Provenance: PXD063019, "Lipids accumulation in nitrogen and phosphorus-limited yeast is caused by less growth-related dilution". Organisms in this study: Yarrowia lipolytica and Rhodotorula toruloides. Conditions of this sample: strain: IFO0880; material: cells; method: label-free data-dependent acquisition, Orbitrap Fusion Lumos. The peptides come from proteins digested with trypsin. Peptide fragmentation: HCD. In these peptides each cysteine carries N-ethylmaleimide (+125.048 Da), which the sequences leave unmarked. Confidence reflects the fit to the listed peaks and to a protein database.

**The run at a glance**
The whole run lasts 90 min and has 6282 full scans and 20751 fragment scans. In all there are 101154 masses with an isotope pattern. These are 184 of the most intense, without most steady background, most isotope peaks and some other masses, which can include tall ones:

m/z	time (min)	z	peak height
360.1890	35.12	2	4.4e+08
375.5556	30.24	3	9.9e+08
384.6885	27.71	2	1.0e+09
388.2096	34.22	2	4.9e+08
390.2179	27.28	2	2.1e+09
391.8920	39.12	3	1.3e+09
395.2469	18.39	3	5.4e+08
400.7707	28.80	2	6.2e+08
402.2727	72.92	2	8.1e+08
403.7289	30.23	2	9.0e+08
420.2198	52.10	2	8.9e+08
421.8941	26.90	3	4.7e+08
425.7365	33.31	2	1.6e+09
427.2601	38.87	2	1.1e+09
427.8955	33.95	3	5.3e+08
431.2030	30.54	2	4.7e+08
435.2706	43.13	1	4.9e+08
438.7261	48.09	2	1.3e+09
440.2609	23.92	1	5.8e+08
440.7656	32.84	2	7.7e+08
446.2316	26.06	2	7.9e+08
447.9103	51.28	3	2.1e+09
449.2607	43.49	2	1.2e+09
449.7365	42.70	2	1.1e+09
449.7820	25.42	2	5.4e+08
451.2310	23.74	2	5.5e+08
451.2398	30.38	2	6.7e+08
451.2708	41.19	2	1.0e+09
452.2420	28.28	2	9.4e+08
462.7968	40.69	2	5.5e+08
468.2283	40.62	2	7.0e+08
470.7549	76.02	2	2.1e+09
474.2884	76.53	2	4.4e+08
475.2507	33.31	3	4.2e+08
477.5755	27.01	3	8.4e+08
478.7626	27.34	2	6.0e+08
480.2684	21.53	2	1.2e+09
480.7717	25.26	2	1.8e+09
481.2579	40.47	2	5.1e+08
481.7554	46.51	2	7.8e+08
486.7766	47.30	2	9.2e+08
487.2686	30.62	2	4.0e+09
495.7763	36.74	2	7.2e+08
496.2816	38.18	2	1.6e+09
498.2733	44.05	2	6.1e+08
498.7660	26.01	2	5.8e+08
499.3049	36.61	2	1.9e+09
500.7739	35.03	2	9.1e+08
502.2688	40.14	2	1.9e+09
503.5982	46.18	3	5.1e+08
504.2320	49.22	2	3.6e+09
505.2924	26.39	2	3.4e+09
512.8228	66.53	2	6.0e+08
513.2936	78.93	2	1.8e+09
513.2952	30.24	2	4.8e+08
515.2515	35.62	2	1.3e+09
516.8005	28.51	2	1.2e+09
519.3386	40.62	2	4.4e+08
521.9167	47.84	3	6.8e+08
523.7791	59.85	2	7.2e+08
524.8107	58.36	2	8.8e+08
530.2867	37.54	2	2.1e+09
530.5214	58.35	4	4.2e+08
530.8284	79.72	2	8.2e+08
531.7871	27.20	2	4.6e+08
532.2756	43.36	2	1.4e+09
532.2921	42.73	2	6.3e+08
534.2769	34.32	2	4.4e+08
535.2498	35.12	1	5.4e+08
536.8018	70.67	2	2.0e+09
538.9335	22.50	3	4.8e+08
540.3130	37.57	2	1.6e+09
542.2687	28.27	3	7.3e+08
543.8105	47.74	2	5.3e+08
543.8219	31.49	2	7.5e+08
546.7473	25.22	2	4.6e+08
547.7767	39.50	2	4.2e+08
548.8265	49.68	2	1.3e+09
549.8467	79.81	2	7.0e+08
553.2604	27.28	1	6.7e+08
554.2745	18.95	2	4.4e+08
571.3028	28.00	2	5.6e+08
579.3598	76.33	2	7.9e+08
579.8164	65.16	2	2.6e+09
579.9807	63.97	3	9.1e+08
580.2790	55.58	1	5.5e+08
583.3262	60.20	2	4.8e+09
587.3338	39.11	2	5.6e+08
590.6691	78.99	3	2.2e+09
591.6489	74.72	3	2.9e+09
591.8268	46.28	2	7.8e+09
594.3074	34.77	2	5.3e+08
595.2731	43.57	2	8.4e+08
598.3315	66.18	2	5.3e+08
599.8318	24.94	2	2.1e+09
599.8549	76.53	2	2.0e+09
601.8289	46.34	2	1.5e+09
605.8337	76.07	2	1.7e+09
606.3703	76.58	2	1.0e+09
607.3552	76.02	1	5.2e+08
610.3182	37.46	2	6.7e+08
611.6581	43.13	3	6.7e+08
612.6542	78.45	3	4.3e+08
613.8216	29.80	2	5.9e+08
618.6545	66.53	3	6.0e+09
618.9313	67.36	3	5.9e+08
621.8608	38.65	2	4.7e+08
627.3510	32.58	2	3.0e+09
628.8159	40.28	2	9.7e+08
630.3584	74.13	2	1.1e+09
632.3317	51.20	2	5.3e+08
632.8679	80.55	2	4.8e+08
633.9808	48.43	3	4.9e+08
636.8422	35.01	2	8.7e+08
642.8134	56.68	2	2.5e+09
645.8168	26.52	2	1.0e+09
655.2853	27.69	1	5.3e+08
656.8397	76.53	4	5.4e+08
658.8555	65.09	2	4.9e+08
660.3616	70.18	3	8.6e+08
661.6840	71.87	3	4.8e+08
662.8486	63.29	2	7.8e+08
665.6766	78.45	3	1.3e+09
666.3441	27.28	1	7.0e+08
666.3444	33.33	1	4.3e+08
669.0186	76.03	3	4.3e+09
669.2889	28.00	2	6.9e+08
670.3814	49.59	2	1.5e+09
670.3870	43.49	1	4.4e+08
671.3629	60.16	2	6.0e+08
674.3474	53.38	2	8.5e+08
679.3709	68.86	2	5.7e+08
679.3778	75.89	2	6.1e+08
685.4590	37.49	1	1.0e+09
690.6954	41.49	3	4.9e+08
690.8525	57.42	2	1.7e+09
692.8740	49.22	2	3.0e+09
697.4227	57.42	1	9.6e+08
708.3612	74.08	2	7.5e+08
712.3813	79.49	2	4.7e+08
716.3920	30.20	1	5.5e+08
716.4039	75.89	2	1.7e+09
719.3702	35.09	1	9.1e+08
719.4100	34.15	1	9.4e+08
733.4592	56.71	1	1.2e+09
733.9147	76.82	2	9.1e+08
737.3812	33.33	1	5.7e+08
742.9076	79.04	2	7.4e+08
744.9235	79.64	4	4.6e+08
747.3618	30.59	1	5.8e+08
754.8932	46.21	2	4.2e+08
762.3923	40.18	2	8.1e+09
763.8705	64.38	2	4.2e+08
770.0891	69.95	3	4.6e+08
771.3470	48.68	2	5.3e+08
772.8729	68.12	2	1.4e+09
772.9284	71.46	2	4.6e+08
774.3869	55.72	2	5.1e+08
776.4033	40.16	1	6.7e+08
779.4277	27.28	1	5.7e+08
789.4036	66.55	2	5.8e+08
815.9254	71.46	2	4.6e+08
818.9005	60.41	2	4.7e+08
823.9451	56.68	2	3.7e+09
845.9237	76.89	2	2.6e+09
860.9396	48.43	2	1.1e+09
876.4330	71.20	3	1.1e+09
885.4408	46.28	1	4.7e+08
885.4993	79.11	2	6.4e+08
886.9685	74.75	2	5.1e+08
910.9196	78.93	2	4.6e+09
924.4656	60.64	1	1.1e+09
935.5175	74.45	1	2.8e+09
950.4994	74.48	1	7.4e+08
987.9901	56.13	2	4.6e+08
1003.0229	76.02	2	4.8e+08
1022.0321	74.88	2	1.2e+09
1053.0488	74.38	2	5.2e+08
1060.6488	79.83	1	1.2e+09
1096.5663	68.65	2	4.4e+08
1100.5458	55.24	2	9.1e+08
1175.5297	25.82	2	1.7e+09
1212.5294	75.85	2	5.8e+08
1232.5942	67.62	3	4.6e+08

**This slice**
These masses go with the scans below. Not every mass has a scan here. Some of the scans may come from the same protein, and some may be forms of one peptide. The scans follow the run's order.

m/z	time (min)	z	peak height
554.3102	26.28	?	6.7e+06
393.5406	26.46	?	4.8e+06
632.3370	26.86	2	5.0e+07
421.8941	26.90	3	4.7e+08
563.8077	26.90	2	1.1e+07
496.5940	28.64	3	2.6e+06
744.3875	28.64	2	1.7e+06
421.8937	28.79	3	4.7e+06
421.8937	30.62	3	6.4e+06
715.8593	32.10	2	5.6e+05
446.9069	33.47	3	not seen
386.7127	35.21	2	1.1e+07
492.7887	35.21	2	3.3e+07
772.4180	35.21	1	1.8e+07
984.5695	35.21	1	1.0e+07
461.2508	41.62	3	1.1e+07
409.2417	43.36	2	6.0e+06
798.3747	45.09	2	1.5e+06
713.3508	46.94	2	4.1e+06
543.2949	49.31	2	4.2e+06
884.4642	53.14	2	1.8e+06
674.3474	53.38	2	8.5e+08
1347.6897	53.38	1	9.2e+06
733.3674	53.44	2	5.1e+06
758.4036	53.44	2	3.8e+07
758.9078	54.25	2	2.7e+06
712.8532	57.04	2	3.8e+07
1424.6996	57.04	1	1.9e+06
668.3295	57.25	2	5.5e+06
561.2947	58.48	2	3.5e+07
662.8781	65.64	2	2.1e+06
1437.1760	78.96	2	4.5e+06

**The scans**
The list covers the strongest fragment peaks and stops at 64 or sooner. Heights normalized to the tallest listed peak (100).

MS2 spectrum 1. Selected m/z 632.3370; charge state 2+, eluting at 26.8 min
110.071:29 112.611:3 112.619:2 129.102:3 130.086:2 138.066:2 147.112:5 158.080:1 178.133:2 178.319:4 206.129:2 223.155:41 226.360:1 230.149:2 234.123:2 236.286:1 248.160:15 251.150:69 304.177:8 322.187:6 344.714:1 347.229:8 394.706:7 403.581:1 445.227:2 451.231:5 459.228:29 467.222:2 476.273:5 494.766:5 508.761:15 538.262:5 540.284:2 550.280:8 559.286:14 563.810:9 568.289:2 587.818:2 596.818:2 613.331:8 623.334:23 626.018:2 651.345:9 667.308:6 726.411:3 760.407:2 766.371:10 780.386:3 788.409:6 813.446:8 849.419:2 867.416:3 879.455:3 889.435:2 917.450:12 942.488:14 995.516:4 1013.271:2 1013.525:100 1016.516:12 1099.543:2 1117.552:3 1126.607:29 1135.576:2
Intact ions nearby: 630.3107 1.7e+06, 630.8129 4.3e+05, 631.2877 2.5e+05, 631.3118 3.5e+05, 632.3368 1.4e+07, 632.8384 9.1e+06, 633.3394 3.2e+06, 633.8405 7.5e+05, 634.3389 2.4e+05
Ions assigned: {"110.071": "immonium H", "129.102": "y(1)-18", "130.086": "y(1)-17", "147.112": "y(1)", "223.155": "a(2)", "230.149": "y(2)-18", "248.160": "y(2)", "251.150": "b(2)", "304.177": "b(3)-18", "322.187": "b(3)", "347.229": "y(3)", "394.706": "b(7)(2+)", "451.231": "b(4)", "459.228": "b(8)(2+)", "467.222": "internal ESLH", "476.273": "y(4)", "508.761": "b(9)(2+)", "538.262": "b(5)", "550.280": "b(10)-18(2+)", "559.286": "b(10)(2+)", "563.810": "y(10)(2+)", "613.331": "y(5)", "623.334": "prec-18(2+)", "651.345": "b(6)", "726.411": "y(6)", "760.407": "a(7)", "788.409": "b(7)", "813.446": "y(7)", "917.450": "b(8)", "942.488": "y(8)", "995.516": "y(9)-18", "1013.525": "y(9)", "1016.516": "b(9)", "1099.543": "b(10)-18", "1126.607": "y(10)"}
Rank 1: HLAESLHEVTK
Posterior probability: 0.99
Competing matches: none found

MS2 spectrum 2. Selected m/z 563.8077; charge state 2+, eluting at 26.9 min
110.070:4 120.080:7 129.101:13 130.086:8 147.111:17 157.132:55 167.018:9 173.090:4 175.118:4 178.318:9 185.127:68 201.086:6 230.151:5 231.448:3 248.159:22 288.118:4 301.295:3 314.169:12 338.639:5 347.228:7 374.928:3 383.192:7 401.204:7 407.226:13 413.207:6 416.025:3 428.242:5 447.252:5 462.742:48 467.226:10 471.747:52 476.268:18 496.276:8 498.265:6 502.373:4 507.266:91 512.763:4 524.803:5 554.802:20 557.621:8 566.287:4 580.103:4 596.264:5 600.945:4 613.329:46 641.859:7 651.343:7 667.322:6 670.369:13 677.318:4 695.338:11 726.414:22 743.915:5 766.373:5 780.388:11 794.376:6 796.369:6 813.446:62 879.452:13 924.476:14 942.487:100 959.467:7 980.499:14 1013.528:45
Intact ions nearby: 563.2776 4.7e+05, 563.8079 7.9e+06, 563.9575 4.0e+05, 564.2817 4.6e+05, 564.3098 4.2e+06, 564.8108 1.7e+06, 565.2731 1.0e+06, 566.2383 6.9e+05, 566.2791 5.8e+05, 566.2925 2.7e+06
Compared with scan 1, this peptide measures about 137.06 Da lighter. The peaks in common include scan 1's y(2), y(3), y(4), y(5), y(6), y(7), y(8) and y(9). Shifted by that mass: that scan's b(3) to 185.127 (b(2) here), b(4) to 314.169 (b(3) here), b(5) to 401.204 (b(4) here), b(7) to 651.343 (b(6) here), b(8) to 780.388 (b(7) here).
Ions assigned: {"110.070": "immonium H", "129.101": "y(1)-18", "130.086": "y(1)-17", "147.111": "y(1)", "157.132": "a(2)", "173.090": "internal AE-28", "185.127": "b(2)", "201.086": "internal AE", "230.151": "y(2)-18", "248.159": "y(2)", "288.118": "internal AES", "314.169": "b(3)", "347.228": "y(3)", "383.192": "b(4)-18", "401.204": "b(4)", "407.226": "y(7)(2+)", "462.742": "y(8)-18(2+)", "467.226": "internal ESLH", "471.747": "y(8)(2+)", "476.268": "y(4)", "496.276": "b(5)-18", "498.265": "y(9)-18(2+)", "507.266": "y(9)(2+)", "554.802": "prec-18(2+)", "613.329": "y(5)", "651.343": "b(6)", "726.414": "y(6)", "780.388": "b(7)", "813.446": "y(7)", "879.452": "b(8)", "924.476": "y(8)-18", "942.487": "y(8)", "980.499": "b(9)", "1013.528": "y(9)"}
Rank 1: LAESLHEVTK
Posterior probability: 0.99
Competing matches: none found

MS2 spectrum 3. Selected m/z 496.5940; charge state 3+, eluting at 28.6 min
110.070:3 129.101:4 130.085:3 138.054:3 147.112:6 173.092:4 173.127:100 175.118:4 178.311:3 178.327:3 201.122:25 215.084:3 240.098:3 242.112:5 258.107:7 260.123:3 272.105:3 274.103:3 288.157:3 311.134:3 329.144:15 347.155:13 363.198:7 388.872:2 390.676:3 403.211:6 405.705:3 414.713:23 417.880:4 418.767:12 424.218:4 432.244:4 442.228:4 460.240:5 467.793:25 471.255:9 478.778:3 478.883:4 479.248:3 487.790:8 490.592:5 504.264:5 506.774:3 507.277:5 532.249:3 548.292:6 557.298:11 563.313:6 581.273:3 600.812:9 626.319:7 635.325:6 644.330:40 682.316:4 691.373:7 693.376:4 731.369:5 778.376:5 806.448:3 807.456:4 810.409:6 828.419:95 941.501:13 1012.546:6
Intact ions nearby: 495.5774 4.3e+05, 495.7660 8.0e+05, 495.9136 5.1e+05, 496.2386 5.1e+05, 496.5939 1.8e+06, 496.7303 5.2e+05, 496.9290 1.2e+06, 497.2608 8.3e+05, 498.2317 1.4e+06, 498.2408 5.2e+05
Ions assigned: {"110.070": "immonium H", "129.101": "y(1)-18", "130.085": "y(1)-17", "147.112": "y(1)", "173.092": "internal TA", "173.127": "a(2)", "201.122": "b(2)", "242.112": "internal STA-18", "260.123": "internal STA", "288.157": "b(3)", "347.155": "internal SSTA", "405.705": "y(8)-18(2+)", "414.713": "y(8)(2+)", "471.255": "y(9)(2+)", "490.592": "prec-18(3+)", "506.774": "y(10)(2+)", "507.277": "y(5)", "548.292": "y(11)-18(2+)", "557.298": "y(11)(2+)", "600.812": "y(12)(2+)", "626.319": "y(6)-18", "635.325": "y(13)-18(2+)", "644.330": "y(6)", "731.369": "y(7)", "810.409": "y(8)-18", "828.419": "y(8)", "941.501": "y(9)", "1012.546": "y(10)"}
Rank 1: SLSSTALPSHTSATK
Posterior probability: 0.99
Competing matches: none found

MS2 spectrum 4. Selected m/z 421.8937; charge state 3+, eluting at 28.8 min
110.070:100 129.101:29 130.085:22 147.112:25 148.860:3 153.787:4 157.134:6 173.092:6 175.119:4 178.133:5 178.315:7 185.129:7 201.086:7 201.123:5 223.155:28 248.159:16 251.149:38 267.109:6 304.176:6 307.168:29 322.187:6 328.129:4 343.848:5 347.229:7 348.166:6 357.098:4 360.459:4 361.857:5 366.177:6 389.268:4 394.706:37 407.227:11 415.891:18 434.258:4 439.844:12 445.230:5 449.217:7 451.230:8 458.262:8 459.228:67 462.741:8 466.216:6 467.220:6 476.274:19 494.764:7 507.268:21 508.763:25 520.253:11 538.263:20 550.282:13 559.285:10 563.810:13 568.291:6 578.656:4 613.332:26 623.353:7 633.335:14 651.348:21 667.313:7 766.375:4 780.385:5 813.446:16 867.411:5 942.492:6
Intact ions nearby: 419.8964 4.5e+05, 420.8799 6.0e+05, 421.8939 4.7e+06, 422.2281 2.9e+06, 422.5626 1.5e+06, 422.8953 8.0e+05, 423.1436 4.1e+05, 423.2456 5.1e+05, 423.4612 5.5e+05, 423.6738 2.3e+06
Same neutral mass as scan 1, at another charge, but 2 min later. Shared peaks include scan 1's y(1), y(2), y(3), y(4), y(5), y(7), y(8) and y(10)(2+).
Ions assigned: {"110.070": "immonium H", "129.101": "y(1)-18", "130.085": "y(1)-17", "147.112": "y(1)", "157.134": "internal LA-28", "173.092": "internal AE-28", "185.129": "internal LA", "201.086": "internal AE", "201.123": "internal SL", "223.155": "a(2)", "248.159": "y(2)", "251.149": "b(2)", "267.109": "internal HE", "304.176": "b(3)-18", "307.168": "y(5)(2+)", "322.187": "b(3)", "347.229": "y(3)", "348.166": "internal HEV-18", "366.177": "internal HEV", "394.706": "b(7)(2+)", "407.227": "y(7)(2+)", "415.891": "prec-18(3+)", "451.230": "b(4)", "458.262": "y(4)-18", "459.228": "b(8)(2+)", "462.741": "y(8)-18(2+)", "476.274": "y(4)", "507.268": "y(9)(2+)", "508.763": "b(9)(2+)", "520.253": "b(5)-18", "538.263": "b(5)", "550.282": "b(10)-18(2+)", "559.285": "b(10)(2+)", "563.810": "y(10)(2+)", "613.332": "y(5)", "623.353": "a(6)", "633.335": "b(6)-18", "651.348": "b(6)", "813.446": "y(7)", "942.492": "y(8)"}
Rank 1: HLAESLHEVTK
Posterior probability: 0.99
Competing matches: none found

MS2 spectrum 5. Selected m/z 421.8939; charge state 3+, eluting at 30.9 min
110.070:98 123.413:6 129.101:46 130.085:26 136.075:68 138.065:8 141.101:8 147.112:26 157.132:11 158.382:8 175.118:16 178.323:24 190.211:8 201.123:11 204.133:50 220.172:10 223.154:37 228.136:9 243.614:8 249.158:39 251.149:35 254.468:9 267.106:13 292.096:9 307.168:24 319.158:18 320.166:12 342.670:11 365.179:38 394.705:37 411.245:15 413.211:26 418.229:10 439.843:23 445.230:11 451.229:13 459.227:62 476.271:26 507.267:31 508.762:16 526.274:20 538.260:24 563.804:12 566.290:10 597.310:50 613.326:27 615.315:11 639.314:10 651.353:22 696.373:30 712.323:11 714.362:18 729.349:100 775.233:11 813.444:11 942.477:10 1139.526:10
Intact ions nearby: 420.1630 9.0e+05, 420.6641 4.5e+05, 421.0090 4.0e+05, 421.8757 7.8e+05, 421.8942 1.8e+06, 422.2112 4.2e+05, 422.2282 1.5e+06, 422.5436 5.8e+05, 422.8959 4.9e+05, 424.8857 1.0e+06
The same neutral mass as scan 1, in a different charge state, but 4 min later. The peaks in common include scan 1's b(8)(2+), b(9)(2+), y(1), y(4), y(5), y(7), y(8) and y(10)(2+).
Ions assigned: {"110.070": "immonium H", "129.101": "y(1)-18", "130.085": "y(1)-17", "147.112": "y(1)", "223.154": "a(2)", "251.149": "b(2)", "307.168": "y(5)(2+)", "394.705": "b(7)(2+)", "451.229": "b(4)", "459.227": "b(8)(2+)", "476.271": "y(4)", "507.267": "y(9)(2+)", "508.762": "b(9)(2+)", "538.260": "b(5)", "563.804": "y(10)(2+)", "613.326": "y(5)", "813.444": "y(7)", "942.477": "y(8)"}
Rank 1: HLAESLHEVTK
Posterior probability: 0.99
Competing matches: none found

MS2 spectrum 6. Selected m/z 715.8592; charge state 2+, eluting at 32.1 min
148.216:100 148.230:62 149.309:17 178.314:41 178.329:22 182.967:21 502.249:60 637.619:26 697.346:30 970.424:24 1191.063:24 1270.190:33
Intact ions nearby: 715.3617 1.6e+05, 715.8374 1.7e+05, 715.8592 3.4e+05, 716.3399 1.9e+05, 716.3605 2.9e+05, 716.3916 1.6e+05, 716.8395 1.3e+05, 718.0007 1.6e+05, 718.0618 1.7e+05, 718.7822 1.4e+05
Ions assigned: nothing assigned
Rank 1: unidentified

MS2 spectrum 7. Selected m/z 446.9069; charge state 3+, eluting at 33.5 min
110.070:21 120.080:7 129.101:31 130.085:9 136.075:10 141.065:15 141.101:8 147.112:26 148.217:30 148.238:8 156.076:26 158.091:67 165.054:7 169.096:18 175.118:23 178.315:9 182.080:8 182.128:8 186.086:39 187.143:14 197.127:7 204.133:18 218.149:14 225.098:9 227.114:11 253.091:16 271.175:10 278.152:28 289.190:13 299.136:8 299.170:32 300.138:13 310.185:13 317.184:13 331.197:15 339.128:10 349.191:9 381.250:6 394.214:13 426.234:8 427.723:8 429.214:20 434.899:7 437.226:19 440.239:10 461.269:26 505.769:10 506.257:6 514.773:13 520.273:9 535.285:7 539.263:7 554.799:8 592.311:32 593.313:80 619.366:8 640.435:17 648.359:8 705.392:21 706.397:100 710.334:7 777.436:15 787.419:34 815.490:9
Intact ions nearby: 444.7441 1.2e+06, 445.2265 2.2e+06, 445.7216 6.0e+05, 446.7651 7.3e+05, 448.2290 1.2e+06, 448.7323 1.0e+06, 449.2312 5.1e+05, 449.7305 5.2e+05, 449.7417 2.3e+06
Ions assigned: nothing assigned
Rank 1: not identified

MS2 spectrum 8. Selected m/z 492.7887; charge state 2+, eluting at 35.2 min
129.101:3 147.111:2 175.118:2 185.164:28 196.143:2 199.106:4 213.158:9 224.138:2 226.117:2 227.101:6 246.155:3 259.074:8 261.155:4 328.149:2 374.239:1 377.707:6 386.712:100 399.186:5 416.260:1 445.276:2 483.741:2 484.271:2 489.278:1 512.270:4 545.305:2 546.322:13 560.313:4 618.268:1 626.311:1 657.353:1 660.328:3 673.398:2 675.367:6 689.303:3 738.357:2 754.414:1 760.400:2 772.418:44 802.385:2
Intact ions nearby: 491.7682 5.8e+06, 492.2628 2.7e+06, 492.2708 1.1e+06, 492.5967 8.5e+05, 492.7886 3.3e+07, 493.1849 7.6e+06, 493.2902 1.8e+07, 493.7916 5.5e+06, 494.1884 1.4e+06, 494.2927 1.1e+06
Ions assigned: {"129.101": "y(1)-18", "147.111": "y(1)", "185.164": "a(2)", "199.106": "internal PE-28", "213.158": "b(2)", "227.101": "internal PE", "261.155": "y(2)", "328.149": "internal PET", "374.239": "y(3)", "377.707": "y(7)-18(2+)", "386.712": "y(7)(2+)", "399.186": "internal PETA", "445.276": "y(4)", "484.271": "prec-17(2+)", "512.270": "internal PETAI", "546.322": "y(5)", "626.311": "internal PETAIN", "657.353": "y(6)-18", "675.367": "y(6)", "754.414": "y(7)-18", "772.418": "y(7)"}
Rank 1: LVPETAINK
Posterior probability: 0.99
Competing matches: none found

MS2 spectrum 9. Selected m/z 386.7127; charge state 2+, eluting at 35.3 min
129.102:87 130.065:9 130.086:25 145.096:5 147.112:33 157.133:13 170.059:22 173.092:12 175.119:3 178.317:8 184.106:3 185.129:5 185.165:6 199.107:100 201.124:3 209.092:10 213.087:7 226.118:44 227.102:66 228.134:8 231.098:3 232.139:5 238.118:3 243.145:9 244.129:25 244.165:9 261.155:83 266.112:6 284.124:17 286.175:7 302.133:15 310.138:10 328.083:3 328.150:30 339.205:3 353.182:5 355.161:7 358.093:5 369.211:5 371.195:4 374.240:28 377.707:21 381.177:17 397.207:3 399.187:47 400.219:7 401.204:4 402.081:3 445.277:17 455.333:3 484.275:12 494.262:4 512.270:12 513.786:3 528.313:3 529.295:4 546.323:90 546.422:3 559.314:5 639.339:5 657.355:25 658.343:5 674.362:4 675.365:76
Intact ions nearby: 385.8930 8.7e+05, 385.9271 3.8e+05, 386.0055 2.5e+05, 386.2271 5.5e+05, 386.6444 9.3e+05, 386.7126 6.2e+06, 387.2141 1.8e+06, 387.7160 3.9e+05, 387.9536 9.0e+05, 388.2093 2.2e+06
Relative to scan 8, this peptide measures about 212.15 Da lighter. The two peak together, so the shorter may have broken off the longer in the ion source. Shared peaks include that scan's y(1), y(2), y(3), y(4), y(5) and y(6).
Ions assigned: {"129.102": "y(1)-18", "130.086": "y(1)-17", "145.096": "internal TA-28", "147.112": "y(1)", "157.133": "internal AI-28", "173.092": "internal TA", "185.129": "internal AI", "199.107": "a(2)", "209.092": "b(2)-18", "213.087": "internal ET-18", "227.102": "b(2)", "228.134": "internal IN", "231.098": "internal ET", "243.145": "y(2)-18", "244.129": "y(2)-17", "261.155": "y(2)", "284.124": "internal ETA-18", "286.175": "internal TAI", "302.133": "internal ETA", "310.138": "b(3)-18", "328.150": "b(3)", "371.195": "a(4)", "374.240": "y(3)", "377.707": "prec-18(2+)", "381.177": "b(4)-18", "399.187": "b(4)", "400.219": "internal TAIN", "445.277": "y(4)", "484.275": "a(5)", "494.262": "b(5)-18", "512.270": "b(5)", "528.313": "y(5)-18", "529.295": "y(5)-17", "546.323": "y(5)", "657.355": "y(6)-18", "658.343": "y(6)-17", "675.365": "y(6)"}
Rank 1: PETAINK
Posterior probability: 0.99
Competing matches: none found

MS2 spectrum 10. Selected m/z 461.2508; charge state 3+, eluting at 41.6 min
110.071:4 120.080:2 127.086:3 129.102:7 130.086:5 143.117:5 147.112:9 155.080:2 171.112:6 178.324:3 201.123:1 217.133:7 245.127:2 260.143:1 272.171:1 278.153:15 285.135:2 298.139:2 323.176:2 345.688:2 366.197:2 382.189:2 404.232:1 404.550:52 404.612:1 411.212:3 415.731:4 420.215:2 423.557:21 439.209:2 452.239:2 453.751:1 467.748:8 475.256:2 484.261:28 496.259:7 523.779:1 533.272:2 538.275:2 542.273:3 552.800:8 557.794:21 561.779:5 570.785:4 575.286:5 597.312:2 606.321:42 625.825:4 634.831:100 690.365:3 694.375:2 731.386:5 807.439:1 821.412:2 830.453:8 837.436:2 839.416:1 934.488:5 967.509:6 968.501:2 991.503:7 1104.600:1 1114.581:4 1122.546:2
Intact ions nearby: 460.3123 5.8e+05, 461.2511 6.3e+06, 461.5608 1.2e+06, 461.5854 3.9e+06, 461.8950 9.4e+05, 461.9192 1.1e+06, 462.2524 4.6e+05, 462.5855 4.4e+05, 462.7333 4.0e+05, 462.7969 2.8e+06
Ions assigned: {"110.071": "immonium H", "120.080": "immonium F", "127.086": "internal GP-28", "129.102": "y(1)-18", "130.086": "y(1)-17", "143.117": "a(2)", "147.112": "y(1)", "155.080": "internal GP", "171.112": "b(2)", "217.133": "internal PF-28", "245.127": "internal PF", "260.143": "y(2)-18", "278.153": "y(2)", "285.135": "internal FH", "298.139": "internal PAE", "366.197": "y(6)(2+)", "382.189": "internal PFH", "404.232": "b(7)(2+)", "404.550": "y(10)(3+)", "415.731": "y(7)(2+)", "423.557": "y(11)(3+)", "439.209": "internal GPFH", "475.256": "y(8)-18(2+)", "484.261": "y(8)(2+)", "552.800": "b(10)(2+)", "557.794": "y(9)(2+)", "575.286": "y(5)", "597.312": "y(10)-18(2+)", "606.321": "y(10)(2+)", "625.825": "y(11)-18(2+)", "634.831": "y(11)(2+)", "731.386": "y(6)", "830.453": "y(7)", "967.509": "y(8)", "1104.600": "b(10)", "1114.581": "y(9)"}
Rank 1: LGPFHVRPAEMK
Posterior probability: 0.99
Competing matches: none found

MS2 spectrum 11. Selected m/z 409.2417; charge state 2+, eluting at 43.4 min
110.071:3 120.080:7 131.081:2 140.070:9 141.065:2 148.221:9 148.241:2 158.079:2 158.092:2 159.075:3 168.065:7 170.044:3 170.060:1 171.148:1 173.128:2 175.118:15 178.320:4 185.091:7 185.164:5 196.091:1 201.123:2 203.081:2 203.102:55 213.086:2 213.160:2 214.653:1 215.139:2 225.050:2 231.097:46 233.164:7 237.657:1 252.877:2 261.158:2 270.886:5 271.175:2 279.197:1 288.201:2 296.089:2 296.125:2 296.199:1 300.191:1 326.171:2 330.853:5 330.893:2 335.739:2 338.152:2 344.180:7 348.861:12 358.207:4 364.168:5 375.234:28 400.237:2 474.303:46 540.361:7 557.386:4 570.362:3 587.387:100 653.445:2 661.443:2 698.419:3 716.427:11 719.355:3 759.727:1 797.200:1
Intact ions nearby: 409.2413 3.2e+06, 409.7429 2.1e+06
Ions assigned: {"158.092": "y(1)-17", "173.128": "internal SL-28", "175.118": "y(1)", "185.164": "internal LV-28", "201.123": "internal SL", "203.102": "a(2)", "213.086": "b(2)-18", "213.160": "internal LV", "231.097": "b(2)", "237.657": "y(4)(2+)", "271.175": "y(2)-17", "288.201": "y(2)", "300.191": "internal LVS", "326.171": "b(3)-18", "344.180": "b(3)", "358.207": "y(3)-17", "375.234": "y(3)", "400.237": "prec-18(2+)", "474.303": "y(4)", "570.362": "y(5)-17", "587.387": "y(5)", "698.419": "y(6)-18", "716.427": "y(6)"}
Rank 1: TELVSLR
Posterior probability: 0.99
Competing matches: none found

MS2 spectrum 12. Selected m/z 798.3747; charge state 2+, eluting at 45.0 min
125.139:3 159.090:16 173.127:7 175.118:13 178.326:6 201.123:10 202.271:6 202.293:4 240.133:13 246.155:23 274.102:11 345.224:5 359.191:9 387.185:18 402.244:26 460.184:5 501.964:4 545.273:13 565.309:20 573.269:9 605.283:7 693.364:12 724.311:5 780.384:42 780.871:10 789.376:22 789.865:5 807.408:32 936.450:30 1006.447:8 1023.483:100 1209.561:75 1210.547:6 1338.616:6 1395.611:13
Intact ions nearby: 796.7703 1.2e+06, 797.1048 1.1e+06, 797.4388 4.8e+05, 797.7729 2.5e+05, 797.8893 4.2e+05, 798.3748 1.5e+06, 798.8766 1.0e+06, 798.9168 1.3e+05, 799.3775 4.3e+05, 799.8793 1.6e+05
Ions assigned: {"159.090": "immonium W", "173.127": "a(2)", "175.118": "y(1)", "201.123": "b(2)", "240.133": "b(3)-18", "246.155": "y(2)", "274.102": "internal SGE", "345.224": "y(3)", "359.191": "a(4)", "387.185": "b(4)", "402.244": "y(4)", "460.184": "internal SGEW", "545.273": "a(5)", "565.309": "y(5)", "573.269": "b(5)", "605.283": "y(10)(2+)", "693.364": "y(6)", "789.376": "prec-18(2+)", "789.865": "prec-17(2+)", "807.408": "y(7)", "936.450": "y(8)", "1006.447": "y(9)-17", "1023.483": "y(9)", "1209.561": "y(10)", "1338.616": "y(11)", "1395.611": "y(12)"}
Rank 1: LSGEWSENQYGVAR
Posterior probability: 0.99
Competing matches: none found

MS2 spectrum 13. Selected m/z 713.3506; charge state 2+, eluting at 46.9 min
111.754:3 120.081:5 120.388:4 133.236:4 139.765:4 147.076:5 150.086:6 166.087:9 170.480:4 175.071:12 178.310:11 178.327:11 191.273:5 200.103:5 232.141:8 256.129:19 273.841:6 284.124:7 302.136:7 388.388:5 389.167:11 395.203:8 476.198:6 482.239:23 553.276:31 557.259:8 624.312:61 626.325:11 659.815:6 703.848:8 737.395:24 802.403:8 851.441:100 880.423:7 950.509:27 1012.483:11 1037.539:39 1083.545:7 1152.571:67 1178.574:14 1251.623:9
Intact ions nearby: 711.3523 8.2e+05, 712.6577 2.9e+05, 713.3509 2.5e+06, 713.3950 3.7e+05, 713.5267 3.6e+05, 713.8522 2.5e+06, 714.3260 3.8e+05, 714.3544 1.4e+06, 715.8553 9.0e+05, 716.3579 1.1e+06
Ions assigned: {"147.076": "a(2)", "175.071": "b(2)", "232.141": "y(2)", "256.129": "b(3)-18", "284.124": "internal SVD-18", "302.136": "internal SVD", "389.167": "b(4)", "395.203": "y(3)", "476.198": "b(5)", "482.239": "y(4)", "553.276": "y(5)", "557.259": "b(6)-18", "624.312": "y(6)", "626.325": "y(12)(2+)", "737.395": "y(7)", "802.403": "b(8)", "851.441": "y(8)", "950.509": "y(9)", "1037.539": "y(10)", "1152.571": "y(11)", "1251.623": "y(12)"}
Rank 1: SSVDSVNLAASYGR
Posterior probability: 0.99
Competing matches: none found

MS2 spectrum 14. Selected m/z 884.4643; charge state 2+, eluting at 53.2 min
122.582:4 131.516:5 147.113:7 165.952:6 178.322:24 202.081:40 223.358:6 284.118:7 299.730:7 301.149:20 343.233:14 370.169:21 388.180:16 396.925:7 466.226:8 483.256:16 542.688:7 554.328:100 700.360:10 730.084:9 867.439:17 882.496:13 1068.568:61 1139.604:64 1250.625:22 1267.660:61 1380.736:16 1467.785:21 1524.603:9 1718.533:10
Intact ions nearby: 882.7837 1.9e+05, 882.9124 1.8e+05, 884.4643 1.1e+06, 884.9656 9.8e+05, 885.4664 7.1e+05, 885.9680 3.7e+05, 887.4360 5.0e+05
Ions assigned: {"147.113": "y(1)", "202.081": "b(2)", "301.149": "b(3)", "343.233": "y(3)", "370.169": "b(4)-18", "388.180": "b(4)", "483.256": "b(5)-18", "554.328": "y(5)", "700.360": "b(7)", "882.496": "y(8)", "1068.568": "y(10)", "1139.604": "y(11)", "1250.625": "y(12)-17", "1267.660": "y(12)", "1380.736": "y(13)", "1467.785": "y(14)"}
Rank 1: SNVSIQAGEQSIPNPVK
Posterior probability: 0.99
Competing matches: none found

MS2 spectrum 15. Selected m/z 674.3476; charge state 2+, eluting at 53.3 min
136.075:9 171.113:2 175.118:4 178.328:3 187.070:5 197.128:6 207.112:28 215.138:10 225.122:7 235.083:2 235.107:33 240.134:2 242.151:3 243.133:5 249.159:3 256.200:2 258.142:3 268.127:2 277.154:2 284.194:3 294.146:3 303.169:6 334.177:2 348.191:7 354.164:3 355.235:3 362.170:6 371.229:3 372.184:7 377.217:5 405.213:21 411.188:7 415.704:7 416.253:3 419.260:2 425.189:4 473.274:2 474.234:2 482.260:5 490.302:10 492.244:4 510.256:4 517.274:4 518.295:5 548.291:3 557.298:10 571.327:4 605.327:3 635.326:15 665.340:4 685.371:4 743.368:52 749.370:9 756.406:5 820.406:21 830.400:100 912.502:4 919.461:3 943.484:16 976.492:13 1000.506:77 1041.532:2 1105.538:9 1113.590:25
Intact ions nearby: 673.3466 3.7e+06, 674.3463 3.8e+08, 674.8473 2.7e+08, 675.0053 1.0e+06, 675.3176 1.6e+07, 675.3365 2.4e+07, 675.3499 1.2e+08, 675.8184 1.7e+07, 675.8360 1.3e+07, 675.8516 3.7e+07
Ions assigned: {"136.075": "immonium Y", "171.113": "internal LG", "175.118": "y(1)", "207.112": "a(2)", "235.107": "b(2)", "240.134": "internal GIS-18", "249.159": "internal YL-28", "258.142": "internal GIS", "277.154": "internal YL", "284.194": "internal LGI", "334.177": "internal YLG", "348.191": "b(3)", "371.229": "internal LGIS", "372.184": "y(6)(2+)", "377.217": "a(4)", "405.213": "b(4)", "415.704": "y(7)(2+)", "490.302": "a(5)", "492.244": "y(9)-17(2+)", "517.274": "y(4)", "518.295": "b(5)", "548.291": "y(10)-18(2+)", "557.298": "y(10)(2+)", "605.327": "b(6)", "665.340": "prec-18(2+)", "743.368": "y(6)", "830.400": "y(7)", "943.484": "y(8)", "1000.506": "y(9)", "1041.532": "b(10)-17", "1113.590": "y(10)"}
Rank 1: AYLGISPEQVDR
Posterior probability: 0.99
Competing matches: none found

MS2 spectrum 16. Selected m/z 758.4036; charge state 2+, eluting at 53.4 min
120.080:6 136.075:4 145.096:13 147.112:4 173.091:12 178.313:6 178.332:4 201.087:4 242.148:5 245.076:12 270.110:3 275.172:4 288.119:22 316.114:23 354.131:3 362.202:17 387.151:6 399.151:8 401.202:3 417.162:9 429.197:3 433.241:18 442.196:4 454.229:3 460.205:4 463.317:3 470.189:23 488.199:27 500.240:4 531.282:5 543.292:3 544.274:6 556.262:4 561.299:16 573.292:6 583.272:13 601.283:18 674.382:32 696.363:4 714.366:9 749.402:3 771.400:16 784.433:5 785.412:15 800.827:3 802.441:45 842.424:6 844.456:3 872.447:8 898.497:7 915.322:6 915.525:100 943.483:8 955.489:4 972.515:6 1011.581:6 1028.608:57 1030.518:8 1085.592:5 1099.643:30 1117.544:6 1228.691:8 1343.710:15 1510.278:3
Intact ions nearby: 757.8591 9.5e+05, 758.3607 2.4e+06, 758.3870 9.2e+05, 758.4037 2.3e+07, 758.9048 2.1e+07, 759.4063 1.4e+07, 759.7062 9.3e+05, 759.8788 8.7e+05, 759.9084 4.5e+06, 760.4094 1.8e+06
Ions assigned: {"145.096": "a(2)", "147.112": "y(1)", "173.091": "b(2)", "201.087": "internal EA", "242.148": "internal LQ", "245.076": "internal DE", "270.110": "b(3)-18", "275.172": "y(2)", "288.119": "b(3)", "316.114": "internal ADE", "362.202": "y(3)", "387.151": "internal ADEA", "399.151": "b(4)-18", "417.162": "b(4)", "429.197": "internal DEAI", "433.241": "y(4)", "460.205": "a(5)", "470.189": "b(5)-18", "488.199": "b(5)", "543.292": "y(5)-18", "544.274": "y(5)-17", "561.299": "y(5)", "583.272": "b(6)-18", "601.283": "b(6)", "674.382": "y(6)", "714.366": "b(7)", "749.402": "prec-18(2+)", "784.433": "y(7)-18", "785.412": "y(7)-17", "802.441": "y(7)", "842.424": "b(8)", "898.497": "y(8)-17", "915.525": "y(8)", "1011.581": "y(9)-17", "1028.608": "y(9)", "1099.643": "y(10)", "1228.691": "y(11)", "1343.710": "y(12)"}
Rank 1: TADEAILQLQASQK
Posterior probability: 0.99
Competing matches: none found

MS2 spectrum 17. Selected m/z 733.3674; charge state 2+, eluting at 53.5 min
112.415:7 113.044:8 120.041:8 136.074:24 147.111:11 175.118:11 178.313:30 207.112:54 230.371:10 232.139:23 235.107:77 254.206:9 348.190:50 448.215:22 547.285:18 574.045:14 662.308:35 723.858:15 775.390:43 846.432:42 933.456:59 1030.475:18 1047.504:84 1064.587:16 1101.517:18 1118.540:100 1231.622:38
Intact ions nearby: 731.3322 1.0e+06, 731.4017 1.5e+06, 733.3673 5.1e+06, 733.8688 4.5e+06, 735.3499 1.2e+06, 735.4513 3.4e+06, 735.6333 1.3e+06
Ions assigned: {"136.074": "immonium Y", "175.118": "y(1)", "207.112": "a(2)", "232.139": "y(2)", "235.107": "b(2)", "348.190": "b(3)", "448.215": "y(4)", "547.285": "y(5)", "662.308": "y(6)", "775.390": "y(7)", "846.432": "y(8)", "933.456": "y(9)", "1030.475": "y(10)-17", "1047.504": "y(10)", "1101.517": "y(11)-17", "1118.540": "y(11)", "1231.622": "y(12)"}
Rank 1: AYLANSALDVTDGR
Posterior probability: 0.99
Competing matches: none found

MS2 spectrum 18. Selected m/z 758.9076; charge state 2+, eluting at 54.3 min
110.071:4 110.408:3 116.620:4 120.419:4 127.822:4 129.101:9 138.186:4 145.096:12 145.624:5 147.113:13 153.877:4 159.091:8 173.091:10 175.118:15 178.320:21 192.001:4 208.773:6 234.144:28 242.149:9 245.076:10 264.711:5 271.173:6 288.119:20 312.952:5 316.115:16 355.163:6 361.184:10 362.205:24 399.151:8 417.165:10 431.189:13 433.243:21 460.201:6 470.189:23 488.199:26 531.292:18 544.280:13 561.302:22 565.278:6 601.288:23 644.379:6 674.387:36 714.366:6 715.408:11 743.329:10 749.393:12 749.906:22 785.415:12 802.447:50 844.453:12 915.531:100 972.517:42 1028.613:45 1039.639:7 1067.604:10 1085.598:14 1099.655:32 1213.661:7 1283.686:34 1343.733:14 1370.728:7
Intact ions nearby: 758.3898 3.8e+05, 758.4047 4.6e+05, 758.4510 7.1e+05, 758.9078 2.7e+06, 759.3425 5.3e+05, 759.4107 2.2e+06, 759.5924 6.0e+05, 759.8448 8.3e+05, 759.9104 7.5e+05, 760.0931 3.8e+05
Ions assigned: {"129.101": "y(1)-18", "145.096": "a(2)", "147.113": "y(1)", "173.091": "b(2)", "242.149": "internal LQ", "245.076": "internal DE", "288.119": "b(3)", "316.115": "internal ADE", "362.205": "y(3)", "399.151": "b(4)-18", "417.165": "b(4)", "433.243": "y(4)", "470.189": "b(5)-18", "488.199": "b(5)", "544.280": "y(5)-17", "561.302": "y(5)", "601.288": "b(6)", "674.387": "y(6)", "714.366": "b(7)", "749.393": "prec-18(2+)", "749.906": "prec-17(2+)", "785.415": "y(7)-17", "802.447": "y(7)", "915.531": "y(8)", "1028.613": "y(9)", "1099.655": "y(10)", "1343.733": "y(12)"}
Rank 1: TADEAILQLQASQK isolated at M+1
Posterior probability: 0.99
Competing matches: none found

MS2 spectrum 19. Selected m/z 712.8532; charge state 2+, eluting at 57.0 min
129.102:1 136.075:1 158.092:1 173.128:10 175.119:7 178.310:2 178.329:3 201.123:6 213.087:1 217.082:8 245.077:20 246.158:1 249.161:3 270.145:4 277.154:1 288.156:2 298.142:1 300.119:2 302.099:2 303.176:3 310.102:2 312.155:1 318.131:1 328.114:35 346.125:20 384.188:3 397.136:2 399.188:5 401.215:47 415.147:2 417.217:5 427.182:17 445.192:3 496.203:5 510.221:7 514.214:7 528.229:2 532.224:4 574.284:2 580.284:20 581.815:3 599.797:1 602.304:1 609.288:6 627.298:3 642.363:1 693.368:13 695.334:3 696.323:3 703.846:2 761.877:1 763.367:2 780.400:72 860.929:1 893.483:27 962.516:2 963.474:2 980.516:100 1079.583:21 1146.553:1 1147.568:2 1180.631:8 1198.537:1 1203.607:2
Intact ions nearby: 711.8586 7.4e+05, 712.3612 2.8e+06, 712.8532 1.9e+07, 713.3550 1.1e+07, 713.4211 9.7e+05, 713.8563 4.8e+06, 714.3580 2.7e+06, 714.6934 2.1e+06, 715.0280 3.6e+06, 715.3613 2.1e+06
Ions assigned: {"136.075": "immonium Y", "158.092": "y(1)-17", "173.128": "internal TV-28", "175.119": "y(1)", "201.123": "internal TV", "217.082": "a(2)", "245.077": "b(2)", "246.158": "y(2)", "249.161": "internal LY-28", "270.145": "internal TVS-18", "277.154": "internal LY", "288.156": "internal TVS", "303.176": "y(3)", "318.131": "a(3)", "328.114": "b(3)-18", "346.125": "b(3)", "417.217": "y(4)", "427.182": "b(4)-18", "445.192": "b(4)", "514.214": "b(5)-18", "532.224": "b(5)", "580.284": "y(5)", "581.815": "y(11)-18(2+)", "627.298": "b(6)-18", "693.368": "y(6)", "703.846": "prec-18(2+)", "763.367": "y(7)-17", "780.400": "y(7)", "893.483": "y(8)", "980.516": "y(9)", "1079.583": "y(10)", "1180.631": "y(11)"}
Rank 1: DETVSISLYNGAR
Posterior probability: 0.99
Competing matches: none found

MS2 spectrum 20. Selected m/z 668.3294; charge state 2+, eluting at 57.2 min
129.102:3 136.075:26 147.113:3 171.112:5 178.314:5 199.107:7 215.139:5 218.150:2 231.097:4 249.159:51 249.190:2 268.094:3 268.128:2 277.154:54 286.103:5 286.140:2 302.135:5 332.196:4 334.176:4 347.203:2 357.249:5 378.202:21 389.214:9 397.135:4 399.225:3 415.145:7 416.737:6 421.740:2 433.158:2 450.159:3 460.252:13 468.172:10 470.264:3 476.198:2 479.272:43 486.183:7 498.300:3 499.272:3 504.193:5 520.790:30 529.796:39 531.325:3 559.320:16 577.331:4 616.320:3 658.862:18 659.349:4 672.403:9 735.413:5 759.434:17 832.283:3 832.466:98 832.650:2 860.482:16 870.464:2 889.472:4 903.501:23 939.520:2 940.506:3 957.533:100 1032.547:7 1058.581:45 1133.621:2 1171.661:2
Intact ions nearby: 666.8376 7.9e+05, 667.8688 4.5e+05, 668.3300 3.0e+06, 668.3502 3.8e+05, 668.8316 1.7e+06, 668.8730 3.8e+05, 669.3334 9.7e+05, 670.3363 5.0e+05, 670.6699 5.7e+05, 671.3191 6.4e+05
Ions assigned: {"286.103": "b(3)-18", "302.135": "internal TEA", "332.196": "internal FAL", "347.203": "y(3)", "415.145": "b(4)-18", "416.737": "y(8)(2+)", "433.158": "b(4)", "476.198": "a(5)", "486.183": "b(5)-18", "504.193": "b(5)", "531.325": "y(5)", "735.413": "y(7)", "832.466": "y(8)", "903.501": "y(9)", "1032.547": "y(10)"}
Rank 1: N(+0.98)STEAPGFALATR
Posterior probability: 0.98
Competing matches: none found

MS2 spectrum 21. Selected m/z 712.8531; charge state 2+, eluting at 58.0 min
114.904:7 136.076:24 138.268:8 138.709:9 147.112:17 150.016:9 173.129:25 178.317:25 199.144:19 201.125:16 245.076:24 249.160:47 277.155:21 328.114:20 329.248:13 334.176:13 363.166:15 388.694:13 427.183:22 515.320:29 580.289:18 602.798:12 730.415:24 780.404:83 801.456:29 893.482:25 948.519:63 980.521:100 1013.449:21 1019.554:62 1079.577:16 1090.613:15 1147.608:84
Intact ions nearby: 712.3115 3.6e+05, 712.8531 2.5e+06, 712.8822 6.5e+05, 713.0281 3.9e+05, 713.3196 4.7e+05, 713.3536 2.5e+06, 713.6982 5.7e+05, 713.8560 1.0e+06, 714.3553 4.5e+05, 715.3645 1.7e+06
Same precursor as scan 19. Shared peaks include that scan's b(2), y(5), y(7), y(8), y(9) and y(10).
Ions assigned: {"136.076": "immonium Y", "245.076": "b(2)", "328.114": "b(3)-18", "427.183": "b(4)-18", "580.289": "y(5)", "780.404": "y(7)", "893.482": "y(8)", "980.521": "y(9)", "1079.577": "y(10)"}
Rank 1: DETVSISLYNGAR
Posterior probability: 0.99
Competing matches: none found
Likely also present: IYGAAFATNPASLK, 2+, precursor 712.38. Ions: y(1) 147.112, b(2) 277.155, b(3) 334.176, y(5) 515.320, y(7) 730.415, y(9) 948.519, y(10) 1019.554, y(12) 1147.608

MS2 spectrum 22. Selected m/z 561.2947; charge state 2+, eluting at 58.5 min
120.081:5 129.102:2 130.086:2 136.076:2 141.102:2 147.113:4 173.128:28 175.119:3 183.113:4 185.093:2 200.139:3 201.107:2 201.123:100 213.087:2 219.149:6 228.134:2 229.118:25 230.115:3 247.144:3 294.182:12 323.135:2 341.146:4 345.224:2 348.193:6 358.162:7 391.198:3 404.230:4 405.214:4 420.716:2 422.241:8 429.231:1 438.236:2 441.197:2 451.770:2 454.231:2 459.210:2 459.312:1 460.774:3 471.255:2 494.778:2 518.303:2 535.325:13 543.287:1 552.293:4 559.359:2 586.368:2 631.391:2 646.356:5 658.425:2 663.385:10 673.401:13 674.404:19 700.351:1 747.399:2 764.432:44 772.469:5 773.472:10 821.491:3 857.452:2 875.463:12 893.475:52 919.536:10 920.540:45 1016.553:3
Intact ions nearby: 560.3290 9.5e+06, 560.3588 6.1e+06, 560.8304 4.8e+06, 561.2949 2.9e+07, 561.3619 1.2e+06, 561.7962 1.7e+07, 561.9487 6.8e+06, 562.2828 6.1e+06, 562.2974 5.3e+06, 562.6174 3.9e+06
Ions assigned: {"120.081": "immonium F", "129.102": "y(1)-18", "130.086": "y(1)-17", "147.113": "y(1)", "201.123": "a(2)", "229.118": "b(2)", "230.115": "internal TQ", "294.182": "y(2)", "358.162": "b(3)", "404.230": "y(3)-18", "405.214": "y(3)-17", "422.241": "y(3)", "438.236": "y(7)-18(2+)", "441.197": "b(4)-18", "459.210": "b(4)", "471.255": "internal TQLQ", "494.778": "y(8)-18(2+)", "518.303": "y(4)-17", "535.325": "y(4)", "552.293": "prec-18(2+)", "646.356": "y(5)-17", "663.385": "y(5)", "700.351": "b(6)", "747.399": "y(6)-17", "764.432": "y(6)", "875.463": "y(7)-18", "893.475": "y(7)"}
Rank 1: DLETQLQFK
Posterior probability: 0.99
Competing matches: none found

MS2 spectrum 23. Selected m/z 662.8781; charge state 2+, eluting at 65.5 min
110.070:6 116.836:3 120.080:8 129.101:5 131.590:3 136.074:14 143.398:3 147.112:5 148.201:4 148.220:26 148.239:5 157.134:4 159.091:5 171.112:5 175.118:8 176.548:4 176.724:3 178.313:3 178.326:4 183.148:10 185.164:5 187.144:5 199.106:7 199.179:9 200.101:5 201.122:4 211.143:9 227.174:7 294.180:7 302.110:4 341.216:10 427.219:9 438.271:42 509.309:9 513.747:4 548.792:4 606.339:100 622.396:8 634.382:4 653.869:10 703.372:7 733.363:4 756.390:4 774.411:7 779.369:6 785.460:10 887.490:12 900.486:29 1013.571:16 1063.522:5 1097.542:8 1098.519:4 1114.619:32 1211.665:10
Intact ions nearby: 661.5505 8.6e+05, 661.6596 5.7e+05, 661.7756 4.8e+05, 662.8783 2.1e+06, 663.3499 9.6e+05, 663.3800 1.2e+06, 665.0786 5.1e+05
Ions assigned: {"129.101": "y(1)-18", "136.074": "immonium Y", "147.112": "y(1)", "171.112": "internal PT-28", "183.148": "a(2)", "199.106": "internal PT", "211.143": "b(2)", "294.180": "b(3)-18", "341.216": "y(3)", "427.219": "internal PTID", "438.271": "y(4)", "509.309": "y(5)", "606.339": "y(11)(2+)", "622.396": "y(6)", "653.869": "prec-18(2+)", "703.372": "b(6)", "785.460": "y(7)", "887.490": "b(8)", "900.486": "y(8)", "1013.571": "y(9)", "1114.619": "y(10)", "1211.665": "y(11)"}
Rank 1: IPTIDYLAPPPK
Posterior probability: 0.99
Competing matches: none found

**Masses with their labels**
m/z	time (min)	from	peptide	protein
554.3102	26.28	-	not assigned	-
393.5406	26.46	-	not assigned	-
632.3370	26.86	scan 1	HLAESLHEVTK	Aspartate aminotransferase (A0A511KD06)
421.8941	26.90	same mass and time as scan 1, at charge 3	HLAESLHEVTK	Aspartate aminotransferase (A0A511KD06)
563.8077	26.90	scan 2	LAESLHEVTK	Aspartate aminotransferase (A0A511KD06)
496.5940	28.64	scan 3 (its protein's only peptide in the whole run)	SLSSTALPSHTSATK	FGENESH: predicted gene_5.20 protein (A0A0K3CA34) (rests on one peptide)
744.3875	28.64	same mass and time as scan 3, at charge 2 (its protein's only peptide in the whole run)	SLSSTALPSHTSATK	FGENESH: predicted gene_5.20 protein (A0A0K3CA34) (rests on one peptide)
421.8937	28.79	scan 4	HLAESLHEVTK	Aspartate aminotransferase (A0A511KD06)
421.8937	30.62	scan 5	HLAESLHEVTK	Aspartate aminotransferase (A0A511KD06)
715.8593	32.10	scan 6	not assigned	-
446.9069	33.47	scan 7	not assigned	-
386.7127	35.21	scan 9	PETAINK	PCI domain-containing protein (A0A0K3CJN9)
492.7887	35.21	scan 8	LVPETAINK	PCI domain-containing protein (A0A0K3CJN9)
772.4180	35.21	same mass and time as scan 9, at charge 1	PETAINK	PCI domain-containing protein (A0A0K3CJN9)
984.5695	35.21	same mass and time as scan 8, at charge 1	LVPETAINK	PCI domain-containing protein (A0A0K3CJN9)
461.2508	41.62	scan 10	LGPFHVRPAEMK	PCI domain-containing protein (A0A0K3CJN9)
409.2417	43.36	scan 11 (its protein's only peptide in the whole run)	TELVSLR	BY PROTMAP: gi|342321156|gb|EGU13091.1| putative Ribosomal protein L35 [Rhodotorula glutinis ATCC 204091] (A0A0K3CKP0) (rests on one peptide)
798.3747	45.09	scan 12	LSGEWSENQYGVAR	BY PROTMAP: gi|342319354|gb|EGU11303.1| Fatty acid synthase [Rhodotorula glutinis ATCC 204091] (A0A0K3C7H0)
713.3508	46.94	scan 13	SSVDSVNLAASYGR	Proteophosphoglycan ppg4 (A0A0K3CC99)
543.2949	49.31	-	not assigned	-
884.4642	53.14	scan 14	SNVSIQAGEQSIPNPVK	BY PROTMAP: gi|342319354|gb|EGU11303.1| Fatty acid synthase [Rhodotorula glutinis ATCC 204091] (A0A0K3C7H0)
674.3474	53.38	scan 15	AYLGISPEQVDR	Aspartate aminotransferase (A0A511KD06)
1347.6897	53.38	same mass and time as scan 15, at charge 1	AYLGISPEQVDR	Aspartate aminotransferase (A0A511KD06)
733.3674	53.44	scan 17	AYLANSALDVTDGR	Proteophosphoglycan ppg4 (A0A0K3CC99)
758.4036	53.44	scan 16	TADEAILQLQASQK	50S ribosomal protein L22 (A0A0K3CLZ4)
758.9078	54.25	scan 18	TADEAILQLQASQK isolated at M+1	50S ribosomal protein L22 (A0A0K3CLZ4)
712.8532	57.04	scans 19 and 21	DETVSISLYNGAR	BY PROTMAP: gi|342319354|gb|EGU11303.1| Fatty acid synthase [Rhodotorula glutinis ATCC 204091] (A0A0K3C7H0)
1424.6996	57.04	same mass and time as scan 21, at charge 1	DETVSISLYNGAR	BY PROTMAP: gi|342319354|gb|EGU11303.1| Fatty acid synthase [Rhodotorula glutinis ATCC 204091] (A0A0K3C7H0)
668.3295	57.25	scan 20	N(+0.98)STEAPGFALATR	50S ribosomal protein L22 (A0A0K3CLZ4)
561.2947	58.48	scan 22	DLETQLQFK	PCI domain-containing protein (A0A0K3CJN9)
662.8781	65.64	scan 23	IPTIDYLAPPPK	BY PROTMAP: gi|342319354|gb|EGU11303.1| Fatty acid synthase [Rhodotorula glutinis ATCC 204091] (A0A0K3C7H0)
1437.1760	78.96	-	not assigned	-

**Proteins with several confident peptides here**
- Scans 1, 2, 4, 5 and 15: 3 peptides of Aspartate aminotransferase (Rt10032_c05g2275, A0A511KD06). These scans cover residues 374-385 and 412-422 of its 425 residues.
- Scans 8, 9, 10 and 22: 4 peptides of PCI domain-containing protein (FGENESH: predicted gene_11.246, A0A0K3CJN9). These scans cover residues 733-744, 1002-1010 and 1167-1175 of its 1445 residues.
- Scans 12, 14, 19, 21 and 23: 4 peptides of BY PROTMAP: gi|342319354|gb|EGU11303.1| Fatty acid synthase [Rhodotorula glutinis ATCC 204091] (FGENESH: predicted gene_1.266, A0A0K3C7H0). These scans cover residues 445-457, 865-878, 1187-1198 and 1256-1272 of its 1302 residues.
- Scans 13 and 17: 2 peptides of Proteophosphoglycan ppg4 (FGENESH: predicted gene_3.559, A0A0K3CC99). These scans cover residues 42-55 and 541-554 of its 691 residues.
- Scans 16, 18 and 20: 2 peptides of 50S ribosomal protein L22 (FGENESH: predicted gene_11.79, A0A0K3CLZ4). These scans cover residues 144-157 and 246-258 of its 272 residues.